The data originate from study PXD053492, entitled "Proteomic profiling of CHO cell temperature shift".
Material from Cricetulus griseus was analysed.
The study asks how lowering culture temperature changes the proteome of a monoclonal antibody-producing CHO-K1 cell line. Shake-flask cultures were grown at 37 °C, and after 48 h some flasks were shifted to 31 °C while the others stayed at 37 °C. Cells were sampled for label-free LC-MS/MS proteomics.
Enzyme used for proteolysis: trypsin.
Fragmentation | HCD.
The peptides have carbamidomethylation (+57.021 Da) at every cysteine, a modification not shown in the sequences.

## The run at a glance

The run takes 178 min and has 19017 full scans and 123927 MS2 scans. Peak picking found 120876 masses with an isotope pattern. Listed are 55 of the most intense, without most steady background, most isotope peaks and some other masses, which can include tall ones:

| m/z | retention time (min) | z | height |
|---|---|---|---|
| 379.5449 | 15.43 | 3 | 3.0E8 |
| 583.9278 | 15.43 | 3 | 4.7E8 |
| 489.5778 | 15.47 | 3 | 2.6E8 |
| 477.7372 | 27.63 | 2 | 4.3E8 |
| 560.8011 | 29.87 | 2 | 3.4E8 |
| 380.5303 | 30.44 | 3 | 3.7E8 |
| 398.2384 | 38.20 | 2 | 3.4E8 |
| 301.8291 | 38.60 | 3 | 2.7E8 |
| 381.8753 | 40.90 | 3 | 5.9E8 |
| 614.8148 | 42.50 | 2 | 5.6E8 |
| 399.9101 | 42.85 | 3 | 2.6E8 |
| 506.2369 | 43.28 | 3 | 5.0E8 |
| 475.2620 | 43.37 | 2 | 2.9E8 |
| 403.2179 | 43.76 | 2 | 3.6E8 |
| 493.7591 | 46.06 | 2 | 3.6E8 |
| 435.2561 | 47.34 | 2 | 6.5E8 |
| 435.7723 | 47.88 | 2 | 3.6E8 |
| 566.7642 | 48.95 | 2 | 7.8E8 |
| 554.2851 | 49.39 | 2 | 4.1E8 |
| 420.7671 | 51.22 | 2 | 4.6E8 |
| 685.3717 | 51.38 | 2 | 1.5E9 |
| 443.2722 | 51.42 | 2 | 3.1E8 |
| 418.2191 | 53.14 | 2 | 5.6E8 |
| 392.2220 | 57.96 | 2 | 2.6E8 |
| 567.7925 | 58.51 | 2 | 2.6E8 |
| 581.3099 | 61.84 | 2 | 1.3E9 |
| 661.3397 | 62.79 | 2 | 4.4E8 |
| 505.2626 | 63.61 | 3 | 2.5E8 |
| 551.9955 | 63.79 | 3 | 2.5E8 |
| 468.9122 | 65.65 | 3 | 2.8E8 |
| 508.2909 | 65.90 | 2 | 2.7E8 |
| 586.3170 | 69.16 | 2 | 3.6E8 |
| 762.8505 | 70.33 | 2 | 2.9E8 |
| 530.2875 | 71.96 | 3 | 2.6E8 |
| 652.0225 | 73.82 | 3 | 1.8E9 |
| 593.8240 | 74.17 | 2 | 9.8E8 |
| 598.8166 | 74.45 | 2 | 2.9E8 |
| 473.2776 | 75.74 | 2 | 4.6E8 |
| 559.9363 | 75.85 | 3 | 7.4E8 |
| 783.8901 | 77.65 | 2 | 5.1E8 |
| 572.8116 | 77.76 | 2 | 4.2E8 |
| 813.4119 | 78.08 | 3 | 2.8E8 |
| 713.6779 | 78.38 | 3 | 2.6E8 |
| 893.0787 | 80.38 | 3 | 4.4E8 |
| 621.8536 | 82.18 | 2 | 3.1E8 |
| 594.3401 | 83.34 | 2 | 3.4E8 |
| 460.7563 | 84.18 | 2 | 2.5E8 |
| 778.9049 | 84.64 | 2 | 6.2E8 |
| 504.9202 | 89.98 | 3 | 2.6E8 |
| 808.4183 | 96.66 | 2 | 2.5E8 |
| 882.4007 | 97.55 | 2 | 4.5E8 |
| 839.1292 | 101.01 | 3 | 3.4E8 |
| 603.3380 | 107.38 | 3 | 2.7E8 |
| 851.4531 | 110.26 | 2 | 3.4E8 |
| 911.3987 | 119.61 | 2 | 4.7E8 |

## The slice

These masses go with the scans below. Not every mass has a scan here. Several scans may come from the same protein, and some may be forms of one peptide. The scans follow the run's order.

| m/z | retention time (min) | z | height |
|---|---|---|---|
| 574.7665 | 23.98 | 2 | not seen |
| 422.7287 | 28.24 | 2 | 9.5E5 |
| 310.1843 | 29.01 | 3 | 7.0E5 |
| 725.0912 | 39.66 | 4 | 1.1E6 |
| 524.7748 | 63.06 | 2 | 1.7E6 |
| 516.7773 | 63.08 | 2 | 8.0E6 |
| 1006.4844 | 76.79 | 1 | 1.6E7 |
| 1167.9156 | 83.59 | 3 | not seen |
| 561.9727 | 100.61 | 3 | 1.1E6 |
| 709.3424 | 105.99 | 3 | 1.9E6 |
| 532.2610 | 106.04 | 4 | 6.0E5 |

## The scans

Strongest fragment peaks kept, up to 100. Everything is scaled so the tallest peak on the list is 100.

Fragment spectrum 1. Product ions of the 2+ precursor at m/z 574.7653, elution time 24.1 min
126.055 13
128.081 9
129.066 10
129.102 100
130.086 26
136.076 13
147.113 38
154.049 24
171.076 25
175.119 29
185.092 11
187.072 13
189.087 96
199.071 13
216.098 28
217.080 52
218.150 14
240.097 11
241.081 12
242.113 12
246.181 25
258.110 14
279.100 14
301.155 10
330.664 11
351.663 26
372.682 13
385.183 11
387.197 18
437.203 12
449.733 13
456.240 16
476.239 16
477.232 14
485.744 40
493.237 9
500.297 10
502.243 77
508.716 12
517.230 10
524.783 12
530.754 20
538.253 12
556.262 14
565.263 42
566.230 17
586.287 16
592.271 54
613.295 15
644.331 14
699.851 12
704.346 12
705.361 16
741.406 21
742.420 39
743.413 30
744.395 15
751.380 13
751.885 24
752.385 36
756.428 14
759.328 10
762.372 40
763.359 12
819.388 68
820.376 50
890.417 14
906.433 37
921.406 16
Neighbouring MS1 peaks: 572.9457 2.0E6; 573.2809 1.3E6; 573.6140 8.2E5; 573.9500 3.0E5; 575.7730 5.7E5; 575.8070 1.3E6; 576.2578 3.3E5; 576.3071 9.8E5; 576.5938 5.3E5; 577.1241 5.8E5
Interpreted peaks: 175.119 [y1 +R] | 592.271 [y6] | 705.361 [y7 +L] | 762.372 [y8 +G] | 819.388 [y9 +G] | 906.433 [y10 +S] | 502.243 [y11^2 +P] | 530.754 [y12^2 +G] | 242.113 [b3 +SGP] | 613.295 [b8] | 517.230 [y5-H2O] | 372.682 [y8-H2O^2] | 493.237 [y11-H2O^2] | 565.263 [prec-H2O^2]
Proposed peptides:
1) SGPSGGLGGSESR selected as M+1 - high, 90%
Protein: Centromere protein V (Cenpv, A0A8C2M1X8)

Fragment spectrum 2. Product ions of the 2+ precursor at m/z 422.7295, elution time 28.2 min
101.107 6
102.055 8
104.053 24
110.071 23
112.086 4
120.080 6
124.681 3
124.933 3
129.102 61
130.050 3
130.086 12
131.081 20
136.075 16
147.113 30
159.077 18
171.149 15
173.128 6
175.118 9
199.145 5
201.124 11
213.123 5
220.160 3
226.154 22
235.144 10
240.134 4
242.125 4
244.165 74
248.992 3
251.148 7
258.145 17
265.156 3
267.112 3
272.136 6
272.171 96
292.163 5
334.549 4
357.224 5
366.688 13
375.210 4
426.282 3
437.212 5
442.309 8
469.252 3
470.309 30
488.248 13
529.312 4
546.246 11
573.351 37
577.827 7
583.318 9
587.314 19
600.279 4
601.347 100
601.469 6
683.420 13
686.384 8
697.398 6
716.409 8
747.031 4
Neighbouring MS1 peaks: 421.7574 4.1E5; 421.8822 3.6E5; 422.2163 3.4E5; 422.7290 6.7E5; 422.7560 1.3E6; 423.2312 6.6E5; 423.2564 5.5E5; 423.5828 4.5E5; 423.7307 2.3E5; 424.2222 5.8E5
Interpreted peaks: 175.118 [y1 +R] | 272.171 [y2 +P] | 488.248 [y4 +TD] | 587.314 [y5 +V] | 686.384 [y6 +V] | 159.077 [b2 +SA] | 258.145 [b3 +V] | 240.134 [b3-H2O] | 131.081 [a2] | 112.086 [R-NH3 immonium]
Proposed peptides:
1) SAVVTDPR - very high, 99%
Protein: Centromere protein V (Cenpv, A0A8C2M1X8)

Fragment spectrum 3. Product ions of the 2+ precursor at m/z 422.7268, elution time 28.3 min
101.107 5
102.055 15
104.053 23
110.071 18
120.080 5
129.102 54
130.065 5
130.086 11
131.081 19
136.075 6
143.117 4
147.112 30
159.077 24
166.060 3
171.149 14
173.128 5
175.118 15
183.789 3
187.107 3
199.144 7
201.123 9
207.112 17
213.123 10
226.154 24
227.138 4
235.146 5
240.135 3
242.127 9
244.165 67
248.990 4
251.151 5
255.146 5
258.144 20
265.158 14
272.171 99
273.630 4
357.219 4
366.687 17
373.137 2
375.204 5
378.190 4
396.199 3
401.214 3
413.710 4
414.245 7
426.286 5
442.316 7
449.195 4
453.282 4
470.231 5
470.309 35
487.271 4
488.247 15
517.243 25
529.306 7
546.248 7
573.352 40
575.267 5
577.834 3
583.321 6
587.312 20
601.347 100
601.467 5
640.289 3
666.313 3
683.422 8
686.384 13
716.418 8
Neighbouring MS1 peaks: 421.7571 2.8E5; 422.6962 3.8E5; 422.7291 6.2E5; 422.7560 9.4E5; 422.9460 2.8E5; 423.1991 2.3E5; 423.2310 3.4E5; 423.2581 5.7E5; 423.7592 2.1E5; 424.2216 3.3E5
Same precursor as scan 2 and at about the same time. Recurring here: scan 2's b2, b3, y1, y2, y4, y5 and y6.
Interpreted peaks: 175.118 [y1 +R] | 272.171 [y2 +P] | 488.247 [y4 +TD] | 587.312 [y5 +V] | 686.384 [y6 +V] | 159.077 [b2 +SA] | 258.144 [b3 +V] | 357.219 [b4 +V] | 255.146 [y2-NH3] | 470.231 [y4-H2O] | 240.135 [b3-H2O] | 131.081 [a2]
Proposed peptides:
1) SAVVTDPR - very high, 99%
Protein: Centromere protein V (Cenpv, A0A8C2M1X8)

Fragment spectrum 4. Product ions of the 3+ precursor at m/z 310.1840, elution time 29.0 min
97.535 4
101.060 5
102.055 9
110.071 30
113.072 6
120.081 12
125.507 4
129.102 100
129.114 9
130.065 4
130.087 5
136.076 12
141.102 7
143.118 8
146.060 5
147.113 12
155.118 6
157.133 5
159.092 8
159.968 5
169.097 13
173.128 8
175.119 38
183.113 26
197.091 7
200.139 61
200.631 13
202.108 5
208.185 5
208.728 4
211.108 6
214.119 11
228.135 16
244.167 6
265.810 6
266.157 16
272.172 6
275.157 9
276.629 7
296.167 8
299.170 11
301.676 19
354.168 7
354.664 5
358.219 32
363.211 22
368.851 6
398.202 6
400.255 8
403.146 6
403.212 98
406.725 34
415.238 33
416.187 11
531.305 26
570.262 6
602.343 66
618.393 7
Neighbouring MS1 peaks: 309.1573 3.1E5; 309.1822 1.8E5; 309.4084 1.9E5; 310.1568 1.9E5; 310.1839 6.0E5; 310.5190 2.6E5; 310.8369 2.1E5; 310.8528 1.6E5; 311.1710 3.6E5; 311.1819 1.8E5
Interpreted peaks: 175.119 [y1 +R] | 403.212 [y3 +PM] | 202.108 [y3^2] | 531.305 [y4 +K] | 266.157 [y4^2] | 602.343 [y5 +A] | 301.676 [y5^2] | 358.219 [y6^2 +L] | 415.238 [y7^2 +N] | 214.119 [b2 +VN] | 406.725 [y7-NH3^2] | 197.091 [b2-NH3] | 200.139 [internal-AK] | 228.135 [internal-NL] | 299.170 [internal-NLA] | 129.114 [R immonium]
Proposed peptides:
1) VNLAKPMR - very high, 99%
Protein: Peptidyl-prolyl cis-trans isomerase E (Ppie, G3HN81)

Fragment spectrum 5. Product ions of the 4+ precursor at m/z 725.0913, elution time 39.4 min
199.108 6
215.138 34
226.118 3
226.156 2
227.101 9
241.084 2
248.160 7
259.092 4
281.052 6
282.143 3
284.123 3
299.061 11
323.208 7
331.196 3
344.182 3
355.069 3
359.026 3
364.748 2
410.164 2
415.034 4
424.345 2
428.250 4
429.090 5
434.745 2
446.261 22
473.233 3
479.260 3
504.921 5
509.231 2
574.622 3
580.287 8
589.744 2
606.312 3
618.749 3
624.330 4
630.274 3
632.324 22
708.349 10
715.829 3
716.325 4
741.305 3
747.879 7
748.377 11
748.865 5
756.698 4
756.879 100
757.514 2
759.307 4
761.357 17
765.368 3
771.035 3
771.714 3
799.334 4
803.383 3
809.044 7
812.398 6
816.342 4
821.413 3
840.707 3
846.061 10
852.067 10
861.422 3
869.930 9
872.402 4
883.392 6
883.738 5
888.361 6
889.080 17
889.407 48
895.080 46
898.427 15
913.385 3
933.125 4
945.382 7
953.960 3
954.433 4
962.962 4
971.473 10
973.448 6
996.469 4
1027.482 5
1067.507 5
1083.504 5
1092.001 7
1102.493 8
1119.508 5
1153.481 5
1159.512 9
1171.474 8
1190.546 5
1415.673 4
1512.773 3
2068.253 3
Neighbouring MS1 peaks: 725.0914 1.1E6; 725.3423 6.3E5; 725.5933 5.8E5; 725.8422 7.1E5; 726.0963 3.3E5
Interpreted peaks: 248.160 [y2 +TK] | 446.261 [y4 +PT] | 632.324 [y6 +GE] | 761.357 [y7 +E] | 1119.508 [y10 +ETQ] | 1190.546 [y11 +A] | 1415.673 [y13 +PK] | 708.349 [y13^2] | 1512.773 [y14 +P] | 756.879 [y14^2] | 504.921 [y14^3] | 821.413 [y15^2 +E] | 869.930 [y16^2 +P] | 580.287 [y16^3] | 898.427 [y17^2 +G] | 962.962 [y18^2 +E] | 1027.482 [y19^2 +E] | 1092.001 [y20^2 +E] | 771.035 [y21^3 +K] | 809.044 [y22^3 +N] | 852.067 [y23^3 +E] | 895.080 [y24^3 +E] | 215.138 [b2 +TL] | 344.182 [b3 +E] | 473.233 [b4 +E] | 973.448 [b8] | 1102.493 [b9 +E] | 1159.512 [b10 +G] | 954.433 [b17^2] | 331.196 [y3-H2O] | 428.250 [y4-H2O] | 872.402 [y8-NH3] | 747.879 [y14-H2O^2] | 748.377 [y14-NH3^2] | 812.398 [y15-H2O^2] | 861.422 [y16-NH3^2] | 953.960 [y18-H2O^2] | 1083.504 [y20-NH3^2] | 996.469 [b18-NH3^2] | 199.108 [internal-PT] | 226.156 [internal-PK] | 227.101 [internal-PE] | 259.092 [internal-EE] | 284.123 [internal-EGP] | 323.208 [internal-PPK]
Proposed peptides:
1) TLEENKEEEGPEPPKAETQEGEPTTK - very high, 99%
Protein: Peptidyl-prolyl cis-trans isomerase E (Ppie, G3HN81)

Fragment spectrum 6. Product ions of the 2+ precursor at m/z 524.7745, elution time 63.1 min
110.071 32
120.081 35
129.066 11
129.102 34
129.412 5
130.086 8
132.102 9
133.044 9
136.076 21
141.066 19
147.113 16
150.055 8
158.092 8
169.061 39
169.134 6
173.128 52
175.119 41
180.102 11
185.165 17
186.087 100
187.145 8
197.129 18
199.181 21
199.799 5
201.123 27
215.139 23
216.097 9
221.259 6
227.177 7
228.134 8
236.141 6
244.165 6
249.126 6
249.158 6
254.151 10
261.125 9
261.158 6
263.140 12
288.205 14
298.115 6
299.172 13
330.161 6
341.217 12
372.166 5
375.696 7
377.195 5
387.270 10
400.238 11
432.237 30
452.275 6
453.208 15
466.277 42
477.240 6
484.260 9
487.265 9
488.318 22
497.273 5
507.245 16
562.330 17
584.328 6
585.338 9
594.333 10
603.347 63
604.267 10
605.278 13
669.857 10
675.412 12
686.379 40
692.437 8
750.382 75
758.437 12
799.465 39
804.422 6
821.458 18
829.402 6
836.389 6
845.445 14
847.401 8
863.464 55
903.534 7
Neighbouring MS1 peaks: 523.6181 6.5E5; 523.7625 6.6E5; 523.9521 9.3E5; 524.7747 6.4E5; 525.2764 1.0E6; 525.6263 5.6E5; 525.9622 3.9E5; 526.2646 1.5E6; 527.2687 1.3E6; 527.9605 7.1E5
Interpreted peaks: 175.119 [y1 +R] | 288.205 [y2 +I] | 387.270 [y3 +V] | 488.318 [y4 +T] | 603.347 [y5 +D] | 750.382 [y6 +M(ox)] | 375.696 [y6^2] | 863.464 [y7 +I] | 432.237 [y7^2] | 186.087 [b2 +GQ] | 299.172 [b3 +I] | 585.338 [y5-H2O] | 686.379 [y6-CH4SO] | 799.465 [y7-CH4SO] | 845.445 [y7-H2O] | 400.238 [y7-CH4SO^2] | 487.265 [y8-H2O^2] | 169.061 [b2-NH3] | 158.092 [a2]
Proposed peptides:
1) GQIM(ox)DTVIR - very high, 99%
Protein: Catechol O-methyltransferase (Comt, G3HEP7)

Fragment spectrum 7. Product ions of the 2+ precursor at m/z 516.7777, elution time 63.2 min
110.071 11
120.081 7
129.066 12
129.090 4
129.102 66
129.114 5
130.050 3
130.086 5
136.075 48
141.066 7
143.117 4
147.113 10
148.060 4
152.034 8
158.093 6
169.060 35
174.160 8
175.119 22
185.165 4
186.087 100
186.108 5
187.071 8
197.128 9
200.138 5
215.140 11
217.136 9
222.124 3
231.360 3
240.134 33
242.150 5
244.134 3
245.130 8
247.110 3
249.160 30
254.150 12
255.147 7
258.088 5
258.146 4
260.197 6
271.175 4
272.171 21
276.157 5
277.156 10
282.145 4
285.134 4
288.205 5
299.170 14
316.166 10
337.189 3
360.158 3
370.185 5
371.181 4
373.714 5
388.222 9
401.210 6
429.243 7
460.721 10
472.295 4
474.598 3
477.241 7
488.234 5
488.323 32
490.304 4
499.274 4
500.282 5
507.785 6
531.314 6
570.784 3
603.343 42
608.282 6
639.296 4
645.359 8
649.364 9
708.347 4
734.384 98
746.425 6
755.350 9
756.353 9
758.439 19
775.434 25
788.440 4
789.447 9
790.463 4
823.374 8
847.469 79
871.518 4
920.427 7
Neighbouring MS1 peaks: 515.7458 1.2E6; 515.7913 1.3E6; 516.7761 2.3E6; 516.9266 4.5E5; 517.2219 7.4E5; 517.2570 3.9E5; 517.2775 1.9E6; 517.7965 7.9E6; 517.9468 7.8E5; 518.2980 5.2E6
Against scan 6, this peptide measures about 15.99 Da lighter. Shared peaks include that scan's b2, b3, y1, y2, y4 and y5. Shifted by that mass: scan 6's y6 to 734.384, y7 to 847.469.
Interpreted peaks: 175.119 [y1 +R] | 288.205 [y2 +I] | 488.323 [y4 +TV] | 603.343 [y5 +D] | 734.384 [y6 +M] | 847.469 [y7 +I] | 186.087 [b2 +GQ] | 299.170 [b3 +I] | 169.060 [b2-NH3] | 282.145 [b3-NH3] | 158.093 [a2] | 271.175 [a3] | 217.136 [internal-IM-CO] | 242.150 [internal-QI] | 245.130 [internal-IM] | 360.158 [internal-IMD] | 129.114 [R immonium]
Proposed peptides:
1) GQIMDTVIR - very high, 99%
Protein: Catechol O-methyltransferase (Comt, G3HEP7)

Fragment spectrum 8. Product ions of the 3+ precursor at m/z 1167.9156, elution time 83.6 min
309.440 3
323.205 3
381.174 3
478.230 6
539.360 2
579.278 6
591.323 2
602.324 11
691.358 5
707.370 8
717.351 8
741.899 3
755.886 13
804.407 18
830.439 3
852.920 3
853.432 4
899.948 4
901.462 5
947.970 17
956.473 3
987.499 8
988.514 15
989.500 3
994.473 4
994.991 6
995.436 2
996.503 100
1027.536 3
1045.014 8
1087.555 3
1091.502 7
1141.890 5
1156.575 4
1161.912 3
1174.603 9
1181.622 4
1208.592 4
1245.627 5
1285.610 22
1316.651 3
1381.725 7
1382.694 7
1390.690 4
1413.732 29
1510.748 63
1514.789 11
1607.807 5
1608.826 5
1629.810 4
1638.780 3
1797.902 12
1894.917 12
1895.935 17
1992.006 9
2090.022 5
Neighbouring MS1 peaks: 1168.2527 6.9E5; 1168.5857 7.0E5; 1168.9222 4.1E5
Interpreted peaks: 602.324 [y5] | 717.351 [y6 +D] | 830.439 [y7 +L] | 901.462 [y8 +A] | 988.514 [y9 +S] | 1087.555 [y10 +V] | 1174.603 [y11 +S] | 1245.627 [y12 +A] | 1413.732 [y14 +PA] | 707.370 [y14^2] | 1514.789 [y15 +T] | 1629.810 [y16 +D] | 1797.902 [y18 +PA] | 1894.917 [y19 +P] | 947.970 [y19^2] | 1992.006 [y20 +P] | 996.503 [y20^2] | 1638.780 [y33^2] | 323.205 [b3 +PKP] | 1181.622 [b12] | 591.323 [b12^2] | 1381.725 [b14 +AE] | 691.358 [b14^2] | 1510.748 [b15 +E] | 755.886 [b15^2] | 1607.807 [b16 +P] | 804.407 [b16^2] | 852.920 [b17^2 +P] | 994.473 [b20^2 +PAD] | 1045.014 [b21^2 +T] | 1156.575 [y11-H2O] | 987.499 [y20-H2O^2] | 1161.912 [prec-H2O^3] | 381.174 [internal-PPAD] | 478.230 [internal-PPPAD] | 579.278 [internal-PPPADT] | 1895.935 [y19 isotope]
Proposed peptides:
1) PKPPPPPAQEAAAEEPPPADTPAASVSALDLGEQR - very high, 99%
Protein: Centromere protein V (Cenpv, A0A8C2M1X8)

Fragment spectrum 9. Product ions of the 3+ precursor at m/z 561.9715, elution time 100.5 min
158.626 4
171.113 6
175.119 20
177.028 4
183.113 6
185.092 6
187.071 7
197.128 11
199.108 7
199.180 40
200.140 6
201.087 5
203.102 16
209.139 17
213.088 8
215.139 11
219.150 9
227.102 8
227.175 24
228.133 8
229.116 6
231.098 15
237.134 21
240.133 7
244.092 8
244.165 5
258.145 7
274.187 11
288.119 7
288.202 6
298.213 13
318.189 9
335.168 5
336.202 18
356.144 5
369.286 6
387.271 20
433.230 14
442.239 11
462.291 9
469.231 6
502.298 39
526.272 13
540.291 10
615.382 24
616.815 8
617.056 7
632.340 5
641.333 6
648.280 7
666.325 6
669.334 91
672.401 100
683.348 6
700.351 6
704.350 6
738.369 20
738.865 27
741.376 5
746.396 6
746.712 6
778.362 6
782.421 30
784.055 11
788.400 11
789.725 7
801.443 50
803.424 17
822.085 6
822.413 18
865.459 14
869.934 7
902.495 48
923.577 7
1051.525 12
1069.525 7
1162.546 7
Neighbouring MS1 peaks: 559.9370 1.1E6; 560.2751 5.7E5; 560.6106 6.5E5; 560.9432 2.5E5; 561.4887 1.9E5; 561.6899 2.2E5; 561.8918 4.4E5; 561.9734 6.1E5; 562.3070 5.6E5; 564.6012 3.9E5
Interpreted peaks: 175.119 [y1 +R] | 288.202 [y2 +L] | 387.271 [y3 +V] | 502.298 [y4 +D] | 615.382 [y5 +L] | 672.401 [y6 +G] | 801.443 [y7 +E] | 902.495 [y8 +T] | 237.134 [b2 +HV] | 336.202 [b3 +V] | 540.291 [b5 +FG] | 669.334 [b6 +E] | 335.168 [b6^2] | 782.421 [b7 +I] | 442.239 [b8^2 +T] | 1069.525 [b10 +EG] | 318.189 [b3-H2O] | 865.459 [b8-H2O] | 433.230 [b8-H2O^2] | 1051.525 [b10-H2O] | 746.396 [b14-H2O^2] | 209.139 [a2] | 171.113 [internal-GL] | 187.071 [internal-GE] | 197.128 [internal-IT-H2O] | 203.102 [internal-TE-CO] | 213.088 [internal-TE-H2O] | 215.139 [internal-IT] | 229.116 [internal-LD] | 231.098 [internal-TE] | 288.119 [internal-TEG]
Proposed peptides:
1) HVVFGEITEGLDVLR - very high, 99%
Protein: Peptidyl-prolyl cis-trans isomerase E (Ppie, G3HN81)

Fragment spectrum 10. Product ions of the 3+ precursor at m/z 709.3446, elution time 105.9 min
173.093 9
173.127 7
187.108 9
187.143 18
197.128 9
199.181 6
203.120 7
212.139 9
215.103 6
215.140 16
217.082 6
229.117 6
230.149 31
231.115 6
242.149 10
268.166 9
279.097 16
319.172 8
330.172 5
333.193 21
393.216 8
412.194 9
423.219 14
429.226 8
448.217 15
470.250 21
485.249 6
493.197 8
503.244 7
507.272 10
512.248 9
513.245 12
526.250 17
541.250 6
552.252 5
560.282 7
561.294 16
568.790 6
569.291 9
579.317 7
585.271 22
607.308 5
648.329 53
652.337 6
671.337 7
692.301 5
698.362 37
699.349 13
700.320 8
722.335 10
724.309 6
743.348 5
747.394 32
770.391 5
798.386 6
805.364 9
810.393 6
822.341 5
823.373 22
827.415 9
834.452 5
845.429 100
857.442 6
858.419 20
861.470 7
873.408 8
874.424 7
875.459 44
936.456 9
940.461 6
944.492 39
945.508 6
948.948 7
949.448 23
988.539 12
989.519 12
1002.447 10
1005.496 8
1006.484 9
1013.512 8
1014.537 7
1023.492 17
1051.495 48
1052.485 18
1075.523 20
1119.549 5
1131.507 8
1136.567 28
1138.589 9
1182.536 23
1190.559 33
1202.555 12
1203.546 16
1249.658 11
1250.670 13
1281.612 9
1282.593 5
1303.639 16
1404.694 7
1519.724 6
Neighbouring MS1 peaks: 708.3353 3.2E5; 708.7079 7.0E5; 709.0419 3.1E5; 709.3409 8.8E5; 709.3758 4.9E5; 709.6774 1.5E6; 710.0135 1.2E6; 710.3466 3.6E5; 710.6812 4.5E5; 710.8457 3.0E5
Interpreted peaks: 333.193 [y2 +WK] | 470.250 [y3 +H] | 585.271 [y4 +D] | 698.362 [y5 +L] | 845.429 [y6 +F] | 423.219 [y6^2] | 944.492 [y7 +V] | 1075.523 [y8 +M] | 1190.559 [y9 +D] | 1303.639 [y10 +L] | 652.337 [y10^2] | 1404.694 [y11 +T] | 1519.724 [y12 +D] | 948.948 [y15^2 +YDV] | 230.149 [b2 +TK] | 393.216 [b3 +Y] | 607.308 [b5 +DV] | 722.335 [b6 +D] | 823.373 [b7 +T] | 412.194 [b7^2] | 936.456 [b8 +L] | 1051.495 [b9 +D] | 526.250 [b9^2] | 1182.536 [b10 +M] | 1281.612 [b11 +V] | 827.415 [y6-H2O] | 858.419 [y14-H2O^2] | 212.139 [b2-H2O] | 805.364 [b7-H2O] | 579.317 [a5] | 187.108 [internal-DV-CO] | 187.143 [internal-TL-CO] | 197.128 [internal-TL-H2O] | 203.120 [internal-MV-CO] | 215.103 [internal-DV] | 215.140 [internal-TL] | 217.082 [internal-DT] | 229.117 [internal-LD] | 231.115 [internal-MV] | 279.097 [internal-YD] | 513.245 [internal-FLDH] | 552.252 [internal-LDHW]
Proposed peptides:
1) TKYDVDTLDMVFLDHWK - very high, 99%
Protein: Catechol O-methyltransferase (Comt, G3HEP7)
Looks chimeric with: FPHPSQLDTLIQVSIESGR [z=3] - 319.172 [y3] | 448.217 [y4] | 561.294 [y5] | 648.329 [y6] | 747.394 [y7] | 875.459 [y8] | 988.539 [y9] | 1023.492 [b9] | 1136.567 [b10] | 1249.658 [b11]

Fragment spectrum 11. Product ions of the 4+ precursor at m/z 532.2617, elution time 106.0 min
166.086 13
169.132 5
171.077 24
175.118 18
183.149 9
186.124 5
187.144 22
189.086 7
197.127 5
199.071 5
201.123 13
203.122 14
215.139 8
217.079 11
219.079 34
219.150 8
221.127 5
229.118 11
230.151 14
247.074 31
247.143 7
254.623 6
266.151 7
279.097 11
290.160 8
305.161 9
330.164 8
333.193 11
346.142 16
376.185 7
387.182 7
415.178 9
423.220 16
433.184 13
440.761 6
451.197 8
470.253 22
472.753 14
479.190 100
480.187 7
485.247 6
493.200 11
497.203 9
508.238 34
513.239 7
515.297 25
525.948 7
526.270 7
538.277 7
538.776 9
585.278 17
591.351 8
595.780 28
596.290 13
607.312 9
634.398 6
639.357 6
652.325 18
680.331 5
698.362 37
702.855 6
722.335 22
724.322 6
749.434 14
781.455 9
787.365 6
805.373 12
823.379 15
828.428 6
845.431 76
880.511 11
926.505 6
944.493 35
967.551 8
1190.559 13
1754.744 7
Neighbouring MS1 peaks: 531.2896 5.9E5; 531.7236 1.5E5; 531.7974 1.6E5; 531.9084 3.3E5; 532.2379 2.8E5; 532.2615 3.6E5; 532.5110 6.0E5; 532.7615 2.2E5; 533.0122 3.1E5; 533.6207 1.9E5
Same neutral mass as scan 10, in a different charge state and at about the same time. Shared peaks include scan 10's y3, y4, y5, y6, y6^2, y7, y9 and y10^2.
Interpreted peaks: 333.193 [y2 +WK] | 470.253 [y3 +H] | 585.278 [y4 +D] | 698.362 [y5 +L] | 845.431 [y6 +F] | 423.220 [y6^2] | 944.493 [y7 +V] | 472.753 [y7^2] | 538.277 [y8^2 +M] | 1190.559 [y9 +D] | 595.780 [y9^2] | 652.325 [y10^2 +L] | 702.855 [y11^2 +T] | 230.151 [b2 +TK] | 508.238 [b4 +YD] | 254.623 [b4^2] | 607.312 [b5 +V] | 722.335 [b6 +D] | 823.379 [b7 +T] | 926.505 [y7-H2O] | 376.185 [b3-NH3] | 805.373 [b7-H2O] | 330.164 [internal-DTL] | 346.142 [internal-DMV] | 538.776 [y8^2 isotope]
Proposed peptides:
1) TKYDVDTLDMVFLDHWK - very high, 99%
Protein: Catechol O-methyltransferase (Comt, G3HEP7)

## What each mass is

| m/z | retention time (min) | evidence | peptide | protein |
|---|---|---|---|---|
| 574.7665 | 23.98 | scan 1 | SGPSGGLGGSESR selected as M+1 | Cenpv |
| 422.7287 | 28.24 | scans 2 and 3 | SAVVTDPR | Cenpv |
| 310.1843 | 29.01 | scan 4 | VNLAKPMR | Ppie |
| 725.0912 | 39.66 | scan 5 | TLEENKEEEGPEPPKAETQEGEPTTK | Ppie |
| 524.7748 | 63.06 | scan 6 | GQIM(ox)DTVIR | Comt |
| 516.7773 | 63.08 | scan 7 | GQIMDTVIR | Comt |
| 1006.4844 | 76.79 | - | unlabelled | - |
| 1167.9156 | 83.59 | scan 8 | PKPPPPPAQEAAAEEPPPADTPAASVSALDLGEQR | Cenpv |
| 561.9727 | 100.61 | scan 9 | HVVFGEITEGLDVLR | Ppie |
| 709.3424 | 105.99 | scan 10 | TKYDVDTLDMVFLDHWK | Comt |
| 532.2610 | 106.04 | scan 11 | TKYDVDTLDMVFLDHWK | Comt |

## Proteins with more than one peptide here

- Scans 1, 2, 3 and 8: 3 peptides of Centromere protein V (Cenpv, A0A8C2M1X8). These scans cover residues 6-13, 18-30 and 57-91 of its 251 residues.
- Scans 4, 5 and 9: 3 peptides of Peptidyl-prolyl cis-trans isomerase E (Ppie, G3HN81). These scans cover residues 79-86, 109-134 and 262-276 of its 301 residues.
- Scans 6, 7, 10 and 11: 2 peptides of Catechol O-methyltransferase (Comt, G3HEP7). These scans cover residues 91-99 and 172-188 of its 265 residues.